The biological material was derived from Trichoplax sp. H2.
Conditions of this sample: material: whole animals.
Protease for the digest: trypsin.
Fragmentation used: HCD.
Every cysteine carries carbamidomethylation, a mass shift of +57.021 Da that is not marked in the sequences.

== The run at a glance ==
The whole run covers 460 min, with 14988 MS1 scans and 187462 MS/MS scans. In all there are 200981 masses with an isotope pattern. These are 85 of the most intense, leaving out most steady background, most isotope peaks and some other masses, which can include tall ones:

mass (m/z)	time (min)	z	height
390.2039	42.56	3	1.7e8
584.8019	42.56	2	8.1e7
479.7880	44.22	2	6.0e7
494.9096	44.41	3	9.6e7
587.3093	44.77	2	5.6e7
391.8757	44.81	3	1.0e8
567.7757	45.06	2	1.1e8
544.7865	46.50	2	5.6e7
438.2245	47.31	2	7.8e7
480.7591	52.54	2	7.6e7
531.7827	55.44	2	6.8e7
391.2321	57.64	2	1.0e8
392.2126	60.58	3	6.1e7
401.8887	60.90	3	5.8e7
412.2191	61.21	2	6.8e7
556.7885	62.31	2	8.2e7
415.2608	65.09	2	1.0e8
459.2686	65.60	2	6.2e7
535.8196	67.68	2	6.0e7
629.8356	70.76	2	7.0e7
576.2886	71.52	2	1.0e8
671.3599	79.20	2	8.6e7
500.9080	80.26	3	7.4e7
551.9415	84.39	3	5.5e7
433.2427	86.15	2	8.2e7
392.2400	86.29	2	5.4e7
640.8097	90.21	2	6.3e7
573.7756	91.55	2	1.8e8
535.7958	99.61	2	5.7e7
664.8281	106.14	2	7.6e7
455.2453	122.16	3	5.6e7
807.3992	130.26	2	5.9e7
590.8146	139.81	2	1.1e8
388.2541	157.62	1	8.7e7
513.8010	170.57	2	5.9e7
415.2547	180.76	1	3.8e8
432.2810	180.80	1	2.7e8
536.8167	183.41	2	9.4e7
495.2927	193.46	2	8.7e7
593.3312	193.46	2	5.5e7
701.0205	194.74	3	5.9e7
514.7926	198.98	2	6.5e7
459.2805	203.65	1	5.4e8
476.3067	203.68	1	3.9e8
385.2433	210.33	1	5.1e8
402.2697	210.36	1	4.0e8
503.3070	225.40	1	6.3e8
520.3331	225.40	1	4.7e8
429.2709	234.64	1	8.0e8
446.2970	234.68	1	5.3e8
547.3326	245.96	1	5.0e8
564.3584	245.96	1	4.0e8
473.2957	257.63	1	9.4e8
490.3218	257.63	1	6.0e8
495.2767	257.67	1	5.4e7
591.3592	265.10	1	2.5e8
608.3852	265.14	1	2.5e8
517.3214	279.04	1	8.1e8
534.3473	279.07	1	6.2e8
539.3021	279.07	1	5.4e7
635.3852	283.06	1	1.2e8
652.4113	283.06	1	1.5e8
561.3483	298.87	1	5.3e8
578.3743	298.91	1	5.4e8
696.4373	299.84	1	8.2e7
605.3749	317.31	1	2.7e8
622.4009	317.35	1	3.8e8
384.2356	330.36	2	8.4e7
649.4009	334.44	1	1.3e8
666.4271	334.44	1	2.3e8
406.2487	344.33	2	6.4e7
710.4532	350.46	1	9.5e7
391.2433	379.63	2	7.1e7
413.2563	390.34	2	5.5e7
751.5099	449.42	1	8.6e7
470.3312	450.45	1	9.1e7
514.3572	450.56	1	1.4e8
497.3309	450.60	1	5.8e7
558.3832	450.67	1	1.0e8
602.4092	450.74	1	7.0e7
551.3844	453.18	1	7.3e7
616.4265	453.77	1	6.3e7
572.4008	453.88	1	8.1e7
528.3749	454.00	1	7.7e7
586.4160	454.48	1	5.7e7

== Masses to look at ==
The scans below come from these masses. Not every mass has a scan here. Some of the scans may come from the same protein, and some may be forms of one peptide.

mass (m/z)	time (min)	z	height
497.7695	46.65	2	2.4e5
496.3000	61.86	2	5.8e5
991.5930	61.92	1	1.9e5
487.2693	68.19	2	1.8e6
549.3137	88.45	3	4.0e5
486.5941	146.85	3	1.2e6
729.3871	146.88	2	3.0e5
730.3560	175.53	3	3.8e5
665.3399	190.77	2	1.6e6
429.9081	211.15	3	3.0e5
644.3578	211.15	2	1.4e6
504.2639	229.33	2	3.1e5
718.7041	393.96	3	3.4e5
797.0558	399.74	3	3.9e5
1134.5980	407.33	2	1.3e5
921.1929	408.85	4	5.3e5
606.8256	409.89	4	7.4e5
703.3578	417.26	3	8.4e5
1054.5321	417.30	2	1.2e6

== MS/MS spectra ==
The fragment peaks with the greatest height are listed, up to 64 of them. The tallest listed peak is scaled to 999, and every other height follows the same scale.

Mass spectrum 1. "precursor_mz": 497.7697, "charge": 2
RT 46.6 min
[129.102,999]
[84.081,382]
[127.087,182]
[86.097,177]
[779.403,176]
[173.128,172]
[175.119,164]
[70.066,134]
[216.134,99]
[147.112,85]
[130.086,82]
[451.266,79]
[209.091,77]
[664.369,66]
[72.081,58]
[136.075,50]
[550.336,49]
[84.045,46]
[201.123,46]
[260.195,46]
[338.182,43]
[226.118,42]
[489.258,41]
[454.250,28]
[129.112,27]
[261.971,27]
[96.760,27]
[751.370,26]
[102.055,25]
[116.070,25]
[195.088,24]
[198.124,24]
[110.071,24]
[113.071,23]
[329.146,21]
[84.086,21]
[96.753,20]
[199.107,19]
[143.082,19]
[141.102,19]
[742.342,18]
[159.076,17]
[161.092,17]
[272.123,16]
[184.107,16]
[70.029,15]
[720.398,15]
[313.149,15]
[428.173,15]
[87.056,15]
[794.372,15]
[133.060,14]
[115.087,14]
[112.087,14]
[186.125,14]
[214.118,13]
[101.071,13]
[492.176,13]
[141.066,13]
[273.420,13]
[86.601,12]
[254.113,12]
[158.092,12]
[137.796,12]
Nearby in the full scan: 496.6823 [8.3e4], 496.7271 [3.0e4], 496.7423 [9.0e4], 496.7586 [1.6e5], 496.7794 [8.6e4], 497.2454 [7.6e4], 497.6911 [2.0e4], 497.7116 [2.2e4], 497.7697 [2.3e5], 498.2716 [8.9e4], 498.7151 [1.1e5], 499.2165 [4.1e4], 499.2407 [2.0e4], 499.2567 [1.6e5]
Explained peaks: [(175.119, "y1+"), (338.182, "y2+"), (451.266, "y3+"), (550.336, "y4+"), (779.403, "y6+"), (454.250, "y7++"), (216.134, "b2+"), (158.092, "y1-NH3+"), (198.124, "b2-H2O+"), (199.107, "b2-NH3+"), (313.149, "b3-H2O+"), (428.173, "b4-NH3+"), (489.258, "precursor-NH3++"), (329.146, "internal DNV"), (72.081, "imm. V"), (84.081, "imm. K-NH3"), (86.097, "imm. L/I"), (87.056, "imm. N"), (112.087, "imm. R-NH3"), (129.112, "imm. R"), (136.075, "imm. Y")]
Leading candidate: SKDNVLYR
Reliability: 0.99
Source protein: 26S proteasome regulatory chain 4 (TRIADDRAFT_36673, B3SAJ1, Trichoplax adhaerens)

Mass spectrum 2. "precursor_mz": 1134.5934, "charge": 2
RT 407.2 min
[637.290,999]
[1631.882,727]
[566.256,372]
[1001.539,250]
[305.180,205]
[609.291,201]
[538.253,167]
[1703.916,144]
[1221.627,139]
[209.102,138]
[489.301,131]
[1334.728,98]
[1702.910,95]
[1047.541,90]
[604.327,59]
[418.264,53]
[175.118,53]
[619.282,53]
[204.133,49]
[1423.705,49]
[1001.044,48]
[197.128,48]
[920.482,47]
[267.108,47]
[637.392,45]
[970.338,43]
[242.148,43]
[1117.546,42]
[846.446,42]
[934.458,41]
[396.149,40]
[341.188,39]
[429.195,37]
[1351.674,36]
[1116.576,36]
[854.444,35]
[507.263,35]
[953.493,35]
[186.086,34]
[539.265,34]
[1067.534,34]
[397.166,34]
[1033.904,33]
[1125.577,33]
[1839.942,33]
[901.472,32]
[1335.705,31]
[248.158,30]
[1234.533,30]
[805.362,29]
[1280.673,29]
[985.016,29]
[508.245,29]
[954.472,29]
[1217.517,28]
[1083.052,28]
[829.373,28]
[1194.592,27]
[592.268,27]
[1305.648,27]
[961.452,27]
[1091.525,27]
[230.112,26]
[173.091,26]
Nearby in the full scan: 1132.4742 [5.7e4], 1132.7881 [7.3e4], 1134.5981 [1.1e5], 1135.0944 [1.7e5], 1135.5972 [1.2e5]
Explained peaks: [(248.158, "y2+"), (305.180, "y3+"), (418.264, "y4+"), (489.301, "y5+"), (604.327, "y6+"), (846.446, "y8+"), (1221.627, "y11+"), (1631.882, "y15+"), (1702.910, "y16+"), (920.482, "y17++"), (985.016, "y18++"), (429.195, "b4+"), (566.256, "b5+"), (637.290, "b6+"), (934.458, "b9+"), (1047.541, "b10+"), (619.282, "b6-H2O+"), (609.291, "a6+"), (1125.577, "precursor-H2O++"), (209.102, "internal HA"), (242.148, "internal AIG"), (267.108, "internal EH"), (396.149, "internal EEH"), (1703.916, "y16+ isotope")]
Leading candidate: VAEEHAPSIIFIDEIDAIGTK
Reliability: 0.99
Source protein: 26S proteasome regulatory chain 4 (TRIADDRAFT_36673, B3SAJ1, Trichoplax adhaerens)

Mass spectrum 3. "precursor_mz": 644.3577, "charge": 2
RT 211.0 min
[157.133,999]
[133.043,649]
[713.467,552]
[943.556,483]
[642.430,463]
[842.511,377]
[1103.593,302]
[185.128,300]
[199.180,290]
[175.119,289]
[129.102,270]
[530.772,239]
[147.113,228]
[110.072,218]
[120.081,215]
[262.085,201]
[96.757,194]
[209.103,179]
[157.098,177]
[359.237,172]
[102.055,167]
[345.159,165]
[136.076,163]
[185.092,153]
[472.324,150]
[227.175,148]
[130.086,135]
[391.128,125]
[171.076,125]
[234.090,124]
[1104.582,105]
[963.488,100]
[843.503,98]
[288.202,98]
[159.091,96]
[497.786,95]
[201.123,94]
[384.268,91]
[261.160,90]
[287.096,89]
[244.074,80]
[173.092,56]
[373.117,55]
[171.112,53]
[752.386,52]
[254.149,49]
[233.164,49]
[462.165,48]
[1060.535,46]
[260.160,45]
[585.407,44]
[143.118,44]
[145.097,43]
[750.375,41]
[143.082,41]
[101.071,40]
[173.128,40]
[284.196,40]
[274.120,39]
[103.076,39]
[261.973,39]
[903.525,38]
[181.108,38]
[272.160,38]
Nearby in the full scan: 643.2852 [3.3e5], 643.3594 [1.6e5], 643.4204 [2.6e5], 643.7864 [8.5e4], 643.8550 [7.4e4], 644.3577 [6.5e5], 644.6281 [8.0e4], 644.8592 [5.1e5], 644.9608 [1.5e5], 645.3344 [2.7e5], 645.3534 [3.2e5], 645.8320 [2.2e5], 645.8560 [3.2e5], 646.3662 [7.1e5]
Explained peaks: [(175.119, "y1+"), (288.202, "y2+"), (359.237, "y3+"), (472.324, "y4+"), (585.407, "y5+"), (642.430, "y6+"), (713.467, "y7+"), (842.511, "y8+"), (943.556, "y9+"), (1103.593, "y10+"), (185.128, "b2+"), (345.159, "b3+"), (157.133, "a2+"), (143.118, "internal GL-CO"), (171.112, "internal GL"), (199.180, "internal LL-CO"), (227.175, "internal LL"), (234.090, "internal CT-CO"), (244.074, "internal CT-H2O"), (262.085, "internal CT"), (274.120, "internal IC"), (284.196, "internal GLL"), (373.117, "internal CTE-H2O"), (391.128, "internal CTE"), (462.165, "internal CTEA"), (102.055, "imm. E"), (133.043, "imm. C(cam)")]
Leading candidate: AICTEAGLLALR
Reliability: 0.99
Source protein: 26S proteasome regulatory chain 4 (TRIADDRAFT_36673, B3SAJ1, Trichoplax adhaerens)

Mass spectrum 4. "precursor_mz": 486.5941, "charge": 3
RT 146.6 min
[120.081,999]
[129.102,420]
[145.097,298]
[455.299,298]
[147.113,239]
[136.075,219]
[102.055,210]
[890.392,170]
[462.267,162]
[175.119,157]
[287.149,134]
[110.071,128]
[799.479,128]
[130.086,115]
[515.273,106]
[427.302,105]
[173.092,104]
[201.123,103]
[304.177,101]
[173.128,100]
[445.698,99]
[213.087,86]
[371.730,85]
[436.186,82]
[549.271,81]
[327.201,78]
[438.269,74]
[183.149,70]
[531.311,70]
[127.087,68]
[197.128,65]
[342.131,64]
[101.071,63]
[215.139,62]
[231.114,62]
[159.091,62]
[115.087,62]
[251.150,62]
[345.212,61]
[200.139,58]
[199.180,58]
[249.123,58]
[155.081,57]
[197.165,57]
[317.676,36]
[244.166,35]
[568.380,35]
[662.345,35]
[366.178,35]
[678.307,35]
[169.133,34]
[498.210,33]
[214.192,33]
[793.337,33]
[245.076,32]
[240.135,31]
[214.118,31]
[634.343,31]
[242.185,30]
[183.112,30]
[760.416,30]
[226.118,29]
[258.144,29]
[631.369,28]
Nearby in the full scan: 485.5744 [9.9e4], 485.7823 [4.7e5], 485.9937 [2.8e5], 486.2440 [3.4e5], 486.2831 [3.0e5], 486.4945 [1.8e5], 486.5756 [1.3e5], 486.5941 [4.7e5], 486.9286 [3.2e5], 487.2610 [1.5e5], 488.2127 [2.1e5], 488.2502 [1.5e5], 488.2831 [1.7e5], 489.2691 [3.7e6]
Explained peaks: [(147.113, "y1+"), (436.186, "y3+"), (549.271, "y4+"), (678.307, "y5+"), (793.337, "y6+"), (890.392, "y7+"), (445.698, "y7++"), (242.185, "b2+"), (455.299, "b4+"), (568.380, "b5+"), (129.102, "y1-H2O+"), (130.086, "y1-NH3+"), (258.144, "y2-H2O+"), (438.269, "b4-NH3+"), (214.192, "a2+"), (427.302, "a4+"), (327.201, "internal LNV"), (342.131, "internal PDE"), (102.055, "imm. E")]
Leading candidate: KLNVIPDELCEK
Reliability: 0.99
Source protein: Class II aldolase/adducin N-terminal domain-containing protein (TRIADDRAFT_64226, B3S6Q8, Trichoplax adhaerens)

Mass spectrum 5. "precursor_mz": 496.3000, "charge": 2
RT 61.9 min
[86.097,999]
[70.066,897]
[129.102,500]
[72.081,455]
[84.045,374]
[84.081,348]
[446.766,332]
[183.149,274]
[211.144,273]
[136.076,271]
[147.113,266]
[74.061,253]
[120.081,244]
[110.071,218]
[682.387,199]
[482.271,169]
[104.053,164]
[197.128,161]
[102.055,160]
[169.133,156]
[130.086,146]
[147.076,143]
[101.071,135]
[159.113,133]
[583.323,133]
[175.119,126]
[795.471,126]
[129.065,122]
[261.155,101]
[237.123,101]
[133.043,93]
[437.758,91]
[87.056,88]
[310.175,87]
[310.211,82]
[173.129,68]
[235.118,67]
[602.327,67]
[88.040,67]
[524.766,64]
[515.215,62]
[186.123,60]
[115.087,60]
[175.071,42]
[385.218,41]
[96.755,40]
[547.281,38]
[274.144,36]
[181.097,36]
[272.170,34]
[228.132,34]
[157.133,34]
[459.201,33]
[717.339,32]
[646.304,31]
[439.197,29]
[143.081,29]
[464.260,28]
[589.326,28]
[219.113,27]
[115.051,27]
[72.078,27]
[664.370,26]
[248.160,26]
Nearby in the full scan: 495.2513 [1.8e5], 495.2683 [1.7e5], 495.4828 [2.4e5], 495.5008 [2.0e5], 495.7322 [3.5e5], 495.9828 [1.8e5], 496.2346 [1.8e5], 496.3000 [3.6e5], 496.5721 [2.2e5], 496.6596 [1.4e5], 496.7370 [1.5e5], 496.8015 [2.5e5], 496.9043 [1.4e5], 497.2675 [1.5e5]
Explained peaks: [(147.113, "y1+"), (248.160, "y2+"), (385.218, "y3+"), (482.271, "y4+"), (583.323, "y5+"), (682.387, "y6+"), (795.471, "y7+"), (446.766, "y8++"), (197.128, "b2+"), (310.211, "b3+"), (129.102, "y1-H2O+"), (130.086, "y1-NH3+"), (464.260, "y4-H2O+"), (664.370, "y6-H2O+"), (437.758, "y8-H2O++"), (169.133, "a2+"), (183.149, "internal PL-CO"), (211.144, "internal PL"), (235.118, "internal PH"), (70.066, "imm. P"), (72.081, "imm. V"), (74.061, "imm. T"), (84.081, "imm. K-NH3"), (86.097, "imm. L/I"), (110.071, "imm. H")]
Leading candidate: VPLVTPHTK
Reliability: 0.99
Source protein: 26S proteasome regulatory chain 4 (TRIADDRAFT_36673, B3SAJ1, Trichoplax adhaerens)

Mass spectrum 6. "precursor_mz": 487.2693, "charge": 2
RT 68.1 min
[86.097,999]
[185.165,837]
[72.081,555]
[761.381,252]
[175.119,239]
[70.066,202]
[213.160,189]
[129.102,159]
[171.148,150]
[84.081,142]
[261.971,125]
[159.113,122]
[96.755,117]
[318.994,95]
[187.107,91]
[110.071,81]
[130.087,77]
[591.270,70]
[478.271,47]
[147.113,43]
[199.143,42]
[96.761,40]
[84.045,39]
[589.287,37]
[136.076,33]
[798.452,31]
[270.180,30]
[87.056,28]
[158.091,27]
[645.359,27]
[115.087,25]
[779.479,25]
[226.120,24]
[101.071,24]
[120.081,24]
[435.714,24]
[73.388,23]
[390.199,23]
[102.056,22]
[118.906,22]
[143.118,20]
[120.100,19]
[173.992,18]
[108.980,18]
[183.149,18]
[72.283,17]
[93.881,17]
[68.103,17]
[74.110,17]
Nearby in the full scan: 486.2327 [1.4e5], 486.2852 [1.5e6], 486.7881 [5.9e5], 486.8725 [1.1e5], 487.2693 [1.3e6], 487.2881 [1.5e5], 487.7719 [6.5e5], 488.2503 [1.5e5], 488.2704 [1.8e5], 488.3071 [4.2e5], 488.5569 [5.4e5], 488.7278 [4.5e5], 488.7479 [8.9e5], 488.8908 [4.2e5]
Explained peaks: [(147.113, "y1+"), (390.199, "y3+"), (591.270, "y5+"), (761.381, "y7+"), (213.160, "b2+"), (270.180, "b3+"), (129.102, "y1-H2O+"), (130.087, "y1-NH3+"), (185.165, "a2+"), (478.271, "precursor-H2O++"), (72.081, "imm. V"), (84.045, "imm. E-H2O"), (84.081, "imm. K-NH3"), (86.097, "imm. L/I"), (87.056, "imm. N"), (102.056, "imm. E")]
Leading candidate: LVGLNSNEK
Reliability: 0.95
Source protein: Class II aldolase/adducin N-terminal domain-containing protein (TRIADDRAFT_64226, B3S6Q8, Trichoplax adhaerens)

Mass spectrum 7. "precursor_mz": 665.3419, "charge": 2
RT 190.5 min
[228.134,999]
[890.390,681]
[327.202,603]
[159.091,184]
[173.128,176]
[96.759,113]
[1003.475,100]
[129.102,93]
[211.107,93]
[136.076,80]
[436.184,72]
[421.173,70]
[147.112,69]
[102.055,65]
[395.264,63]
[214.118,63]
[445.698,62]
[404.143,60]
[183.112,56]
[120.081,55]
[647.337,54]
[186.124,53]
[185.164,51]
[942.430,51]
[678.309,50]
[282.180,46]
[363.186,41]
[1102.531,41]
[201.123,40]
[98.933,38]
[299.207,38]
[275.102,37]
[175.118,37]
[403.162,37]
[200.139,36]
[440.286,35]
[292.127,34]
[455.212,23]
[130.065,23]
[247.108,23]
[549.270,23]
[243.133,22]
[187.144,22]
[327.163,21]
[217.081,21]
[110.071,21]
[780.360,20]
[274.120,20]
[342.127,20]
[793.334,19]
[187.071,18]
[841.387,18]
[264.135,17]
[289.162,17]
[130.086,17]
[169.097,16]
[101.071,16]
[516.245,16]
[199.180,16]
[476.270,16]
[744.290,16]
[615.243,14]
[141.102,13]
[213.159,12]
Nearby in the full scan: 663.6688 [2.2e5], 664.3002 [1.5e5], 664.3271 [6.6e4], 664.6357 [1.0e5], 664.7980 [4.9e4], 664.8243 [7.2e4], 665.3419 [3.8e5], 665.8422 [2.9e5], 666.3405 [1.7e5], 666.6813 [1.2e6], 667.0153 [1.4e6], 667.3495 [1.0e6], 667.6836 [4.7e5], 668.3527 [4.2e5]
Compared with scan 4, this peptide measures about 128.09 Da lighter. Recurring here: scan 4's y1+, y3+, y4+, y5+, y6+, y7+ and y7++. Shifted by that mass: scan 4's b4+ to 327.202 (b3+ here), b5+ to 440.286 (b4+ here).
Explained peaks: [(147.112, "y1+"), (436.184, "y3+"), (549.270, "y4+"), (678.309, "y5+"), (793.334, "y6+"), (890.390, "y7+"), (445.698, "y7++"), (1003.475, "y8+"), (1102.531, "y9+"), (228.134, "b2+"), (327.202, "b3+"), (440.286, "b4+"), (129.102, "y1-H2O+"), (130.086, "y1-NH3+"), (211.107, "b2-NH3+"), (200.139, "a2+"), (299.207, "a3+"), (185.164, "internal VI-CO"), (186.124, "internal NV-CO"), (213.159, "internal VI"), (214.118, "internal NV"), (243.133, "internal EL"), (274.120, "internal LC"), (342.127, "internal PDE"), (403.162, "internal ELC"), (455.212, "internal IPDE"), (615.243, "internal PDELC"), (744.290, "internal PDELCE"), (102.055, "imm. E")]
Leading candidate: LNVIPDELCEK
Reliability: 0.99
Source protein: Class II aldolase/adducin N-terminal domain-containing protein (TRIADDRAFT_64226, B3S6Q8, Trichoplax adhaerens)

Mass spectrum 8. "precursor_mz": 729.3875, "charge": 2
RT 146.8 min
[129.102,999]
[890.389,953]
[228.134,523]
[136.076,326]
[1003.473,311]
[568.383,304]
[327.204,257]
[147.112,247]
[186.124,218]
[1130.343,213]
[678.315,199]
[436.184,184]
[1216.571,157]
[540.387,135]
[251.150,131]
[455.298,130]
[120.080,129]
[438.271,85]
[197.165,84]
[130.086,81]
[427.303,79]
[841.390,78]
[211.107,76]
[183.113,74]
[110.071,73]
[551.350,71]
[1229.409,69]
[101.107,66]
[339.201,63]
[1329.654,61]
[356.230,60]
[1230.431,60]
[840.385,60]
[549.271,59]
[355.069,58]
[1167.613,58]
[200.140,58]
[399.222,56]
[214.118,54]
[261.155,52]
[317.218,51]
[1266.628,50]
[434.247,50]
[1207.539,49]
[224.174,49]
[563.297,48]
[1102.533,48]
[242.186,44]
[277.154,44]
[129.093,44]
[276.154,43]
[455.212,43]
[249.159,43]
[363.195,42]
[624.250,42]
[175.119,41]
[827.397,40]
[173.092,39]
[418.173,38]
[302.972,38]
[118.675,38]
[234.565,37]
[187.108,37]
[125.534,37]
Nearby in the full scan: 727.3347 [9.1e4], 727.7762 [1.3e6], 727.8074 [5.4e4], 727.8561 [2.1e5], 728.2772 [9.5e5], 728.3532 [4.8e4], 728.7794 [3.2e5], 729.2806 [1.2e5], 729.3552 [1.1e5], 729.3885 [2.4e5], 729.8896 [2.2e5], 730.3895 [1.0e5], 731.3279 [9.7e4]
The same neutral mass as scan 4, in a different charge state and at about the same time. Shared peaks include scan 4's b2+, b4+, b5+, y1+, y3+, y4+, y5+ and y7+.
Explained peaks: [(147.112, "y1+"), (276.154, "y2+"), (436.184, "y3+"), (549.271, "y4+"), (678.315, "y5+"), (890.389, "y7+"), (1003.473, "y8+"), (1102.533, "y9+"), (1216.571, "y10+"), (1329.654, "y11+"), (242.186, "b2+"), (356.230, "b3+"), (455.298, "b4+"), (568.383, "b5+"), (129.102, "y1-H2O+"), (130.086, "y1-NH3+"), (418.173, "y3-H2O+"), (224.174, "b2-H2O+"), (339.201, "b3-NH3+"), (438.271, "b4-NH3+"), (551.350, "b5-NH3+"), (101.107, "a1+"), (427.303, "a4+"), (540.387, "a5+"), (186.124, "internal NV-CO"), (200.140, "internal LN-CO"), (214.118, "internal NV"), (228.134, "internal LN"), (327.204, "internal LNV"), (455.212, "internal IPDE")]
Leading candidate: KLNVIPDELCEK
Reliability: 0.99
Source protein: Class II aldolase/adducin N-terminal domain-containing protein (TRIADDRAFT_64226, B3S6Q8, Trichoplax adhaerens)

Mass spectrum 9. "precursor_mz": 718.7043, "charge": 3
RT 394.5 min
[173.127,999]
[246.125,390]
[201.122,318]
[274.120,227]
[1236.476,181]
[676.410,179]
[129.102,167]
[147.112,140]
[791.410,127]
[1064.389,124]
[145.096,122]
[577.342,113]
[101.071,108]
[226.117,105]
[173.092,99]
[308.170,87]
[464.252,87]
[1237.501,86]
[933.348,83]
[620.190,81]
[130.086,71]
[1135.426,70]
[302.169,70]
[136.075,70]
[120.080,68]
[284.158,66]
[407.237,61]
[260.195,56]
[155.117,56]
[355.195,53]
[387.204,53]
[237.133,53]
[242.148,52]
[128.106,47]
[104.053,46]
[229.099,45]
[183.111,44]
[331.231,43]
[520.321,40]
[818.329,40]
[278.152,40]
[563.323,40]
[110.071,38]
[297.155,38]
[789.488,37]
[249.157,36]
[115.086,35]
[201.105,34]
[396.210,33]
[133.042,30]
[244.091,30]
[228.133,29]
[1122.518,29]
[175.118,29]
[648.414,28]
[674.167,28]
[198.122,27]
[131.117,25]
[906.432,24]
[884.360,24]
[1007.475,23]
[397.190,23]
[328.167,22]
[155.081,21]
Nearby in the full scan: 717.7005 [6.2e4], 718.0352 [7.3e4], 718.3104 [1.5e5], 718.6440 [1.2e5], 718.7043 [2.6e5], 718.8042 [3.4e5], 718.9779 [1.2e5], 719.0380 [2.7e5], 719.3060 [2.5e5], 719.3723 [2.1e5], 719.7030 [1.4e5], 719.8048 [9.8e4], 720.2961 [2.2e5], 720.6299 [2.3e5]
Explained peaks: [(147.112, "y1+"), (278.152, "y2+"), (464.252, "y4+"), (563.323, "y5+"), (791.410, "y7+"), (396.210, "y7++"), (906.432, "y8+"), (1122.518, "y10+"), (237.133, "b2+"), (308.170, "b3+"), (407.237, "b4+"), (520.321, "b5+"), (577.342, "b6+"), (676.410, "b7+"), (789.488, "b8+"), (129.102, "y1-H2O+"), (130.086, "y1-NH3+"), (387.204, "y7-H2O++"), (648.414, "a7+"), (328.167, "internal PMV"), (101.071, "imm. Q"), (104.053, "imm. M"), (110.071, "imm. H")]
Leading candidate: VHAVIGVLQDDTDPMVSVMK
Reliability: 0.99
Source protein: 26S proteasome regulatory chain 4 (TRIADDRAFT_36673, B3SAJ1, Trichoplax adhaerens)

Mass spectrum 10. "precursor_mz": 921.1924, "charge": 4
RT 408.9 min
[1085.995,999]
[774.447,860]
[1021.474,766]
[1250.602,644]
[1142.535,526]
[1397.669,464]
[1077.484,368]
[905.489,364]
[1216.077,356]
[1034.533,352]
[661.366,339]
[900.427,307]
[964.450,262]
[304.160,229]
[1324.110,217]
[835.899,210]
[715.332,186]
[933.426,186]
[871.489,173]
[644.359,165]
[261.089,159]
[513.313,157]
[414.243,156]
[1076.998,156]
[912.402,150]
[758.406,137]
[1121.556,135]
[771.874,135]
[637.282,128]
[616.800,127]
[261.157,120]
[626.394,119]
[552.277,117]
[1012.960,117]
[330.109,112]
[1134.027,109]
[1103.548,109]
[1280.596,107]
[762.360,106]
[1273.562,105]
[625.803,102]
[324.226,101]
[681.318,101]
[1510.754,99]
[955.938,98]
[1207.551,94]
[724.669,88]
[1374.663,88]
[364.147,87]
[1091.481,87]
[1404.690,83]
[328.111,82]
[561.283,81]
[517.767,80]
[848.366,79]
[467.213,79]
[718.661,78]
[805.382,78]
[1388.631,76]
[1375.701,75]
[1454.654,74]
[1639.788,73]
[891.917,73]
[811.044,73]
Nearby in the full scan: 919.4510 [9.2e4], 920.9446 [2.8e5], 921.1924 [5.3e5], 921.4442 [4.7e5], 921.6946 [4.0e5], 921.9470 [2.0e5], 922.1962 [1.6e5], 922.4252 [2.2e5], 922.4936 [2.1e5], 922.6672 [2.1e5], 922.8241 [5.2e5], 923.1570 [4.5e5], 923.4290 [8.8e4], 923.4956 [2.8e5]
Explained peaks: [(304.160, "y2+"), (933.426, "y7+"), (467.213, "y7++"), (1273.562, "y10+"), (637.282, "y10++"), (715.332, "y11++"), (771.874, "y12++"), (835.899, "y13++"), (900.427, "y14++"), (964.450, "y15++"), (1021.474, "y16++"), (681.318, "y16+++"), (1085.995, "y17++"), (1142.535, "y18++"), (1216.077, "y19++"), (811.044, "y19+++"), (1280.596, "y20++"), (1324.110, "y21++"), (1388.631, "y22++"), (661.366, "b5+"), (774.447, "b6+"), (905.489, "b7+"), (1034.533, "b8+"), (517.767, "b8++"), (1121.556, "b9+"), (561.283, "b9++"), (1250.602, "b10+"), (625.803, "b10++"), (1397.669, "b11+"), (1510.754, "b12+"), (1639.788, "b13+"), (1374.663, "b22++"), (891.917, "y14-NH3++"), (955.938, "y15-NH3++"), (1012.960, "y16-NH3++"), (1076.998, "y17-H2O++"), (1077.484, "y17-NH3++"), (1134.027, "y18-NH3++"), (1207.551, "y19-NH3++"), (1103.548, "b9-H2O+"), (552.277, "b9-H2O++"), (616.800, "b10-H2O++"), (261.089, "internal ME"), (261.157, "internal FI"), (364.147, "internal SEF")]
Leading candidate: IRDYLIMESEFIENQEQLRPQDEKNEEER selected as M+1
Reliability: 0.99
Source protein: 26S proteasome regulatory chain 4 (TRIADDRAFT_36673, B3SAJ1, Trichoplax adhaerens)

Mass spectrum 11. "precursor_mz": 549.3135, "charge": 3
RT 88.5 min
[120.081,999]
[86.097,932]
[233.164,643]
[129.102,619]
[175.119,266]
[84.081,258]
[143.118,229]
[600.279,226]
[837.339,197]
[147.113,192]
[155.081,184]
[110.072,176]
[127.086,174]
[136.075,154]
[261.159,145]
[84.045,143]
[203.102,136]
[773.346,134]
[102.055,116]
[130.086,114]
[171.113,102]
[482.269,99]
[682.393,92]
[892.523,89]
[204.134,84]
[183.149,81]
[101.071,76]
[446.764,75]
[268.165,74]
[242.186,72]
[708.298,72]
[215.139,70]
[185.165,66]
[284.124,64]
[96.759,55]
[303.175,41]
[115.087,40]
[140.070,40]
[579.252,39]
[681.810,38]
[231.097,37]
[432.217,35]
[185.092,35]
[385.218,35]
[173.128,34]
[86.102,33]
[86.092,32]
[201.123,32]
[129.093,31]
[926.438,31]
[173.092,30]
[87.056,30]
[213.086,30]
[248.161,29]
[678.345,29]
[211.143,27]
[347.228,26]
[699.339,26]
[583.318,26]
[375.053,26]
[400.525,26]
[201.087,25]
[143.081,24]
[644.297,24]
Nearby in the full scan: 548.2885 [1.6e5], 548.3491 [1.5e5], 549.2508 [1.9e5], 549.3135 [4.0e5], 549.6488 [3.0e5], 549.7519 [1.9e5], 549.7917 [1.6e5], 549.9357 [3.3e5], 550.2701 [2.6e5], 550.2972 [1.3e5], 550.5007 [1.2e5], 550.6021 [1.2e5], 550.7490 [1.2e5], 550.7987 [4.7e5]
Compared with scan 5, this peptide measures about 654.33 Da heavier. Recurring here: scan 5's y1+, y2+, y3+, y4+, y5+, y6+ and y8++.
Explained peaks: [(147.113, "y1+"), (248.161, "y2+"), (385.218, "y3+"), (482.269, "y4+"), (583.318, "y5+"), (682.393, "y6+"), (892.523, "y8+"), (446.764, "y8++"), (155.081, "b2+"), (284.124, "b3+"), (129.102, "y1-H2O+"), (130.086, "y1-NH3+"), (127.086, "a2+"), (84.045, "imm. E-H2O"), (84.081, "imm. K-NH3"), (86.097, "imm. L/I"), (102.055, "imm. E"), (110.072, "imm. H")]
Leading candidate: GPEAATKVPLVTPHTK
Reliability: 0.99
Source protein: 26S proteasome regulatory chain 4 (TRIADDRAFT_36673, B3SAJ1, Trichoplax adhaerens)
Further peaks fit a co-eluting peptide: FLEEM(+15.99)EQR [z=2] - y1+ 175.119, b2+ 261.159, y2+ 303.175, y3+ 432.217, y4+ 579.252, y5+ 708.298, y6+ 837.339

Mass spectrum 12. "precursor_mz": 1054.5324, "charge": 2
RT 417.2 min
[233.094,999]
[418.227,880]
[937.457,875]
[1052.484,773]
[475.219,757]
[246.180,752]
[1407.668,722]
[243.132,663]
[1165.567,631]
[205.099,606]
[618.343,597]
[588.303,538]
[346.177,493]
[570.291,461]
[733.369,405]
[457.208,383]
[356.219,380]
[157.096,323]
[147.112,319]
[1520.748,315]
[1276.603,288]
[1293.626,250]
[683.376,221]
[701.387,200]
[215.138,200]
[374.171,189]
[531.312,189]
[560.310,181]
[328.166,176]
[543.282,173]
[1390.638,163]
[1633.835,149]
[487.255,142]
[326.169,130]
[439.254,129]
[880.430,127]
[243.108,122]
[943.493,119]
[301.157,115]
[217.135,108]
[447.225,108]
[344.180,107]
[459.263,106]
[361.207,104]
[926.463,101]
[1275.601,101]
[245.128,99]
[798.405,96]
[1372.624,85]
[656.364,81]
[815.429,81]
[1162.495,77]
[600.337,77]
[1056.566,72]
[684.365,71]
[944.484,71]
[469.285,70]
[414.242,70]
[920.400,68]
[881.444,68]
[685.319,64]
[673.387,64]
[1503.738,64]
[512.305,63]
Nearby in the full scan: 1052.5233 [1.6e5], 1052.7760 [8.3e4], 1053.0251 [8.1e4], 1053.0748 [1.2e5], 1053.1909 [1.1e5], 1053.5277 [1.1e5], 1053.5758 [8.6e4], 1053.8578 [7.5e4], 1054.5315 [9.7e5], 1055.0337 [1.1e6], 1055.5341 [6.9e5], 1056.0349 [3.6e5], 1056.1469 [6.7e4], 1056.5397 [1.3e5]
Explained peaks: [(147.112, "y1+"), (246.180, "y2+"), (361.207, "y3+"), (418.227, "y4+"), (531.312, "y5+"), (618.343, "y6+"), (733.369, "y7+"), (880.430, "y8+"), (937.457, "y9+"), (1052.484, "y10+"), (1165.567, "y11+"), (1293.626, "y12+"), (1407.668, "y13+"), (1520.748, "y14+"), (1633.835, "y15+"), (233.094, "b2+"), (346.177, "b3+"), (475.219, "b4+"), (588.303, "b5+"), (701.387, "b6+"), (815.429, "b7+"), (943.493, "b8+"), (1056.566, "b9+"), (344.180, "y3-NH3+"), (600.337, "y6-H2O+"), (1276.603, "y12-NH3+"), (1390.638, "y13-NH3+"), (328.166, "b3-H2O+"), (457.208, "b4-H2O+"), (570.291, "b5-H2O+"), (683.376, "b6-H2O+"), (798.405, "b7-NH3+"), (926.463, "b8-NH3+"), (205.099, "a2+"), (447.225, "a4+"), (560.310, "a5+"), (673.387, "a6+"), (215.138, "internal LE-CO"), (217.135, "internal ML-CO"), (243.108, "internal NQ"), (243.132, "internal LE"), (245.128, "internal ML"), (374.171, "internal MLE"), (487.255, "internal MLEL")]
Leading candidate: TMLELLNQLDGFDSIGDVK
Reliability: 0.99
Source protein: 26S proteasome regulatory chain 4 (TRIADDRAFT_36673, B3SAJ1, Trichoplax adhaerens)

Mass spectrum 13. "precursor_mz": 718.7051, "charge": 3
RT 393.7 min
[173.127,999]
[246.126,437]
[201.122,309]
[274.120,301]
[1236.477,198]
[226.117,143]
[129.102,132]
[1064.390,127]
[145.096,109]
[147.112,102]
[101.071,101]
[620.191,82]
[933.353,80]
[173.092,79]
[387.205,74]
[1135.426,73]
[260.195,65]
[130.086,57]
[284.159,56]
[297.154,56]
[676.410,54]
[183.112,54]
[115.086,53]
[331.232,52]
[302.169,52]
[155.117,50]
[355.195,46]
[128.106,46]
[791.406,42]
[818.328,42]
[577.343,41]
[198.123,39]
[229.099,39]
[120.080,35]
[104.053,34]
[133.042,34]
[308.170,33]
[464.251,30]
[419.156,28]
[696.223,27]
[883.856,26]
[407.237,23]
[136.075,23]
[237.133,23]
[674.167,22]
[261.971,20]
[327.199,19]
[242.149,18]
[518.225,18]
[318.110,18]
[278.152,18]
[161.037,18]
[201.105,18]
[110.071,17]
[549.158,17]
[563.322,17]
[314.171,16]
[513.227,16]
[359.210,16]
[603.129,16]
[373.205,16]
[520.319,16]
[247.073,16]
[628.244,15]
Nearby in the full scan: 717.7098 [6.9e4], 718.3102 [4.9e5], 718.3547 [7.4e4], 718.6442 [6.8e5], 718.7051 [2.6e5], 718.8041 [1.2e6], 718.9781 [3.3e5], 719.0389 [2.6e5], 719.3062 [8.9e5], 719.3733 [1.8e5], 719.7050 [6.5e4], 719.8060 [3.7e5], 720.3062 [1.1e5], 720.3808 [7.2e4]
The same precursor as scan 9. Recurring here: that scan's b5+, b6+, b7+, y1+, y2+, y4+, y5+ and y7+.
Explained peaks: [(147.112, "y1+"), (278.152, "y2+"), (464.251, "y4+"), (563.322, "y5+"), (791.406, "y7+"), (237.133, "b2+"), (308.170, "b3+"), (407.237, "b4+"), (520.319, "b5+"), (577.343, "b6+"), (676.410, "b7+"), (129.102, "y1-H2O+"), (130.086, "y1-NH3+"), (359.210, "y3-H2O+"), (387.205, "y7-H2O++"), (101.071, "imm. Q"), (104.053, "imm. M"), (110.071, "imm. H")]
Leading candidate: VHAVIGVLQDDTDPMVSVMK
Reliability: 0.90
Source protein: 26S proteasome regulatory chain 4 (TRIADDRAFT_36673, B3SAJ1, Trichoplax adhaerens)

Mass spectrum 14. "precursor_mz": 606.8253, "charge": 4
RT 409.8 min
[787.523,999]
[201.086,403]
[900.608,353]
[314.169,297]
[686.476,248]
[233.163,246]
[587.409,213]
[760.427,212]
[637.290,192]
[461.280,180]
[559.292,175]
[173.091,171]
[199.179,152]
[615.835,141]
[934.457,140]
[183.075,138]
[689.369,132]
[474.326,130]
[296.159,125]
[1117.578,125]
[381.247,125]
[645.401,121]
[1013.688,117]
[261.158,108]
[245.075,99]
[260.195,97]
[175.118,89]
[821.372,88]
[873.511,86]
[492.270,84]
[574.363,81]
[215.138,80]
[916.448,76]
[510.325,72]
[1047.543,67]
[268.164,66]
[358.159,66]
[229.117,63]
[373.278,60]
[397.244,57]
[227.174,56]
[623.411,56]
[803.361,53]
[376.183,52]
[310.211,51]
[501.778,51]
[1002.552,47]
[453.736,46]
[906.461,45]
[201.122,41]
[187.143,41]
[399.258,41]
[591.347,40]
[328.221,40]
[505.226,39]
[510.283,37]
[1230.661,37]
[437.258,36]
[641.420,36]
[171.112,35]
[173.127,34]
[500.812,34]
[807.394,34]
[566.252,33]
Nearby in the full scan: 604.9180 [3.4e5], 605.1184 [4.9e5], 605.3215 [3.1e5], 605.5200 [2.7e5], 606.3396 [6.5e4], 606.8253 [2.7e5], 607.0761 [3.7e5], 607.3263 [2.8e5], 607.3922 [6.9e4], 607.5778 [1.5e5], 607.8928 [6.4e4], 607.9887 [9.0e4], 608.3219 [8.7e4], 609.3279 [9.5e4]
Compared with scan 2, this peptide measures about 156.10 Da heavier. Recurring here: that scan's b5+, b6+, b9+ and b10+. Moved by the same mass: that scan's y3+ to 461.280 (y4+ here), y4+ to 574.363 (y5+ here), y5+ to 645.401 (y6+ here), y6+ to 760.427 (y7+ here), y8+ to 1002.552 (y9+ here).
Explained peaks: [(175.118, "y1+"), (461.280, "y4+"), (574.363, "y5+"), (645.401, "y6+"), (760.427, "y7+"), (873.511, "y8+"), (437.258, "y8++"), (1002.552, "y9+"), (501.778, "y9++"), (1117.578, "y10+"), (559.292, "y10++"), (1230.661, "y11+"), (615.835, "y11++"), (689.369, "y12++"), (171.112, "b2+"), (566.252, "b5+"), (637.290, "b6+"), (821.372, "b8+"), (934.457, "b9+"), (1047.543, "b10+"), (803.361, "b8-H2O+"), (916.448, "b9-H2O+"), (906.461, "a9+"), (358.159, "internal IDE"), (376.183, "internal FID"), (505.226, "internal FIDE")]
Leading candidate: VAEEHAPSIIFIDEIDAIGTKR
Reliability: 0.99
Source protein: 26S proteasome regulatory chain 4 (TRIADDRAFT_36673, B3SAJ1, Trichoplax adhaerens)

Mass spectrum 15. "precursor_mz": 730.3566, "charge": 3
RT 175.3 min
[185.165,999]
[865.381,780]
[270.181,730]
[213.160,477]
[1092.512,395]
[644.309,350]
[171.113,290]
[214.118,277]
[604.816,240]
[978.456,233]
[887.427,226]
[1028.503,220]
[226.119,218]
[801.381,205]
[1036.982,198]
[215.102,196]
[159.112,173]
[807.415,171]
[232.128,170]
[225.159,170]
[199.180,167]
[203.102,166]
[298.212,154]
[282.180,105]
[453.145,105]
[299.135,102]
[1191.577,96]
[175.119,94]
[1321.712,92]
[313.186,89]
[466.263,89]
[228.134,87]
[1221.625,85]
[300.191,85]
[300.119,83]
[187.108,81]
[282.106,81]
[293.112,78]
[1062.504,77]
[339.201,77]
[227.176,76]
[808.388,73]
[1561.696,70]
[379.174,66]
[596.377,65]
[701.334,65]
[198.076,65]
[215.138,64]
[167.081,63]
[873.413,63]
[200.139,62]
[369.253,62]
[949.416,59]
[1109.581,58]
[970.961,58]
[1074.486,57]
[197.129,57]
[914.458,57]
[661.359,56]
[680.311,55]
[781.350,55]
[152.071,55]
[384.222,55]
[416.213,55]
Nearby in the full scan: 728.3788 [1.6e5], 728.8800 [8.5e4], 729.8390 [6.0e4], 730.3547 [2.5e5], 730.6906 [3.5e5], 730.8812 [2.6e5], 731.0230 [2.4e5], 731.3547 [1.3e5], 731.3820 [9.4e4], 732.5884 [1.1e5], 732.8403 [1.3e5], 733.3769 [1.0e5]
Explained peaks: [(232.128, "y2+"), (416.213, "y4+"), (213.160, "b2+"), (300.191, "b3+"), (604.816, "b11++"), (1321.712, "b12+"), (661.359, "b12++"), (807.415, "b14++"), (887.427, "b15++"), (214.118, "y2-H2O+"), (215.102, "y2-NH3+"), (282.180, "b3-H2O+"), (970.961, "b17-NH3++"), (185.165, "a2+"), (299.135, "internal PSN"), (453.145, "internal YEC")]
Leading candidate: IVSVSDDKNIHIYECPSNV
Reliability: 0.90
Source protein: Uncharacterized protein (TRIADDRAFT_52348, B3RI17, Trichoplax adhaerens)
Further peaks fit a co-eluting peptide: GIVVNIGDNTVM(+15.99)GR [z=2] - b2+ 171.113, y1+ 175.119, b3+ 270.181, b4+ 369.253, y3+ 379.174, b6+ 596.377, y8+ 865.381, y10+ 1092.512, y11+ 1191.577

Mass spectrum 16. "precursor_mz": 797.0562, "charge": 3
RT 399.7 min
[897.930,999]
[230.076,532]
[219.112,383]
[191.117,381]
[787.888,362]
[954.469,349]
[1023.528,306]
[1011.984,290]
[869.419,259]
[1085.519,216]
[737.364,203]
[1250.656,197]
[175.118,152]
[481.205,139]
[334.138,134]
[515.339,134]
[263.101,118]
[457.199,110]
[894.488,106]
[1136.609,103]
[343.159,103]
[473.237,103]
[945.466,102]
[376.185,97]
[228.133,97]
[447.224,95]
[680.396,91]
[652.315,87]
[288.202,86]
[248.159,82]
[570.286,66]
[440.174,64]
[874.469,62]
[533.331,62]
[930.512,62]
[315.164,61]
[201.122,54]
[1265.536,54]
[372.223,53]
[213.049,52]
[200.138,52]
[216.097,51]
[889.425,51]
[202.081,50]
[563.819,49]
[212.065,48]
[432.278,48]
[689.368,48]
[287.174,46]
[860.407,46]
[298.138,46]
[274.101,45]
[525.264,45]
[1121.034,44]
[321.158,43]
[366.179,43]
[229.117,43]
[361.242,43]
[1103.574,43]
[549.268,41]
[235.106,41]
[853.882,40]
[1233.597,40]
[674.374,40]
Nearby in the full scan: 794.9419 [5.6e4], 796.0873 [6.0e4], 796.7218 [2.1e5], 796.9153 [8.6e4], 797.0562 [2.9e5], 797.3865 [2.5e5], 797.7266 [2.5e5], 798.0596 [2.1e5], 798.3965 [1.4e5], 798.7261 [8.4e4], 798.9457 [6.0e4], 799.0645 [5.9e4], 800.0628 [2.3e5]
Explained peaks: [(175.118, "y1+"), (515.339, "y4+"), (945.466, "y8+"), (473.237, "y8++"), (652.315, "y12++"), (737.364, "y14++"), (787.888, "y15++"), (869.419, "y16++"), (897.930, "y17++"), (954.469, "y18++"), (1011.984, "y19++"), (1121.034, "y21++"), (219.112, "b2+"), (366.179, "b3+"), (481.205, "b4+"), (1085.519, "b10+"), (860.407, "y16-H2O++"), (191.117, "a2+"), (201.122, "internal DL-CO"), (229.117, "internal DL"), (235.106, "internal FD-CO"), (263.101, "internal FD"), (334.138, "internal AFD"), (376.185, "internal FDL"), (447.224, "internal AFDL")]
Leading candidate: FAFDLGYTGLATADEEGDRLAR selected as M+1
Reliability: 0.99
Source protein: Class II aldolase/adducin N-terminal domain-containing protein (TRIADDRAFT_64226, B3S6Q8, Trichoplax adhaerens)

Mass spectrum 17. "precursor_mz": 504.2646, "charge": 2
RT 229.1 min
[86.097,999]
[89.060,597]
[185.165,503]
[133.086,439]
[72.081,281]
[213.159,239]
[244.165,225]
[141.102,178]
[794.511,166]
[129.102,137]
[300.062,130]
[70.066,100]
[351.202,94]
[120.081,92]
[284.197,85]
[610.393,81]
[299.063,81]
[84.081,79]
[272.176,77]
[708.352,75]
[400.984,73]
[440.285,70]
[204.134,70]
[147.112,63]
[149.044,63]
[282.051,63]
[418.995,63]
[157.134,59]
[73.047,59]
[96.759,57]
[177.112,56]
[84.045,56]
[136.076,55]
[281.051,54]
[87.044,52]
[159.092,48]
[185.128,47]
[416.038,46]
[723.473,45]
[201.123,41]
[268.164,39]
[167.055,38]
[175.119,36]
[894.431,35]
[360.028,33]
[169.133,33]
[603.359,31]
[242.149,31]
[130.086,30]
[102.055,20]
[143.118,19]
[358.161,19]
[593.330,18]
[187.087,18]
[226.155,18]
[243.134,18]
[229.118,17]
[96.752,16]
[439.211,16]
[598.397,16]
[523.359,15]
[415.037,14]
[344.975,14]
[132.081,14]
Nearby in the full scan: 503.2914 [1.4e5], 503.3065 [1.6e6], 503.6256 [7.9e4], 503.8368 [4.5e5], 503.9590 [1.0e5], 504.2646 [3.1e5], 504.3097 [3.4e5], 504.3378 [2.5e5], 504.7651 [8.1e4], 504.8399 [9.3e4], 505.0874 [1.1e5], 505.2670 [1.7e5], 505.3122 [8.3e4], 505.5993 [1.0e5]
Explained peaks: [(147.112, "y1+"), (204.134, "y2+"), (351.202, "y3+"), (593.330, "y5+"), (708.352, "y6+"), (894.431, "y7+"), (129.102, "y1-H2O+"), (130.086, "y1-NH3+"), (439.211, "y7-NH3++"), (272.176, "a2+"), (358.161, "internal DLE"), (84.045, "imm. E-H2O"), (84.081, "imm. K-NH3"), (86.097, "imm. L/I"), (102.055, "imm. E"), (120.081, "imm. F"), (159.092, "imm. W")]
Leading candidate: IWDLEFGK
Reliability: 0.99
Source protein: Uncharacterized protein (TRIADDRAFT_52348, B3RI17, Trichoplax adhaerens)
Further peaks fit a co-eluting peptide: VIALGLPVPK [z=2] - b2+ 213.159, y2+ 244.165, b3+ 284.197, y4+ 440.285, y6+ 610.393, y7+ 723.473, y8+ 794.511

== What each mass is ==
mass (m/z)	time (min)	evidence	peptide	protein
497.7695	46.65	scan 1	SKDNVLYR	26S proteasome regulatory chain 4 (B3SAJ1)
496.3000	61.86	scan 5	VPLVTPHTK	26S proteasome regulatory chain 4 (B3SAJ1)
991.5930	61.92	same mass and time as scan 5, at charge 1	VPLVTPHTK	26S proteasome regulatory chain 4 (B3SAJ1)
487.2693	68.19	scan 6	LVGLNSNEK	Class II aldolase/adducin N-terminal domain-containing protein (B3S6Q8)
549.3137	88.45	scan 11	GPEAATKVPLVTPHTK	26S proteasome regulatory chain 4 (B3SAJ1)
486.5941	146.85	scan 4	KLNVIPDELCEK	Class II aldolase/adducin N-terminal domain-containing protein (B3S6Q8)
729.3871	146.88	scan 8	KLNVIPDELCEK	Class II aldolase/adducin N-terminal domain-containing protein (B3S6Q8)
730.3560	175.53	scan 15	IVSVSDDKNIHIYECPSNV	Uncharacterized protein (B3RI17)
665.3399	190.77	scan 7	LNVIPDELCEK	Class II aldolase/adducin N-terminal domain-containing protein (B3S6Q8)
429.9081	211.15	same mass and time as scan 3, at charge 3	AICTEAGLLALR	26S proteasome regulatory chain 4 (B3SAJ1)
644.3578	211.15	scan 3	AICTEAGLLALR	26S proteasome regulatory chain 4 (B3SAJ1)
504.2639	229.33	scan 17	IWDLEFGK	Uncharacterized protein (B3RI17)
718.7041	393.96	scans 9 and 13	VHAVIGVLQDDTDPMVSVMK	26S proteasome regulatory chain 4 (B3SAJ1)
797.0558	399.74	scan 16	FAFDLGYTGLATADEEGDRLAR selected as M+1	Class II aldolase/adducin N-terminal domain-containing protein (B3S6Q8)
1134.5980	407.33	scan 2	VAEEHAPSIIFIDEIDAIGTK	26S proteasome regulatory chain 4 (B3SAJ1)
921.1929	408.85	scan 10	IRDYLIMESEFIENQEQLRPQDEKNEEER selected as M+1	26S proteasome regulatory chain 4 (B3SAJ1)
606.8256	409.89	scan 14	VAEEHAPSIIFIDEIDAIGTKR	26S proteasome regulatory chain 4 (B3SAJ1)
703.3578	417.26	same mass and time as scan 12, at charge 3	TMLELLNQLDGFDSIGDVK	26S proteasome regulatory chain 4 (B3SAJ1)
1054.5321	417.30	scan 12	TMLELLNQLDGFDSIGDVK	26S proteasome regulatory chain 4 (B3SAJ1)

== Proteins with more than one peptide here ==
- Scans 1, 2, 3, 5, 9, 10, 11, 12, 13 and 14: 9 peptides of 26S proteasome regulatory chain 4 (TRIADDRAFT_36673, B3SAJ1, Trichoplax adhaerens). These scans cover residues 14-29, 40-68, 128-147, 245-266, 281-299, 370-381 and 395-402 of its 413 residues.
- Scans 4, 6, 7, 8 and 16: 4 peptides of Class II aldolase/adducin N-terminal domain-containing protein (TRIADDRAFT_64226, B3S6Q8, Trichoplax adhaerens). These scans cover residues 99-107, 169-190 and 238-249 of its 280 residues.
- Scans 15 and 17: 2 peptides of Uncharacterized protein (TRIADDRAFT_52348, B3RI17, Trichoplax adhaerens). These scans cover residues 82-89 and 281-299 of its 299 residues.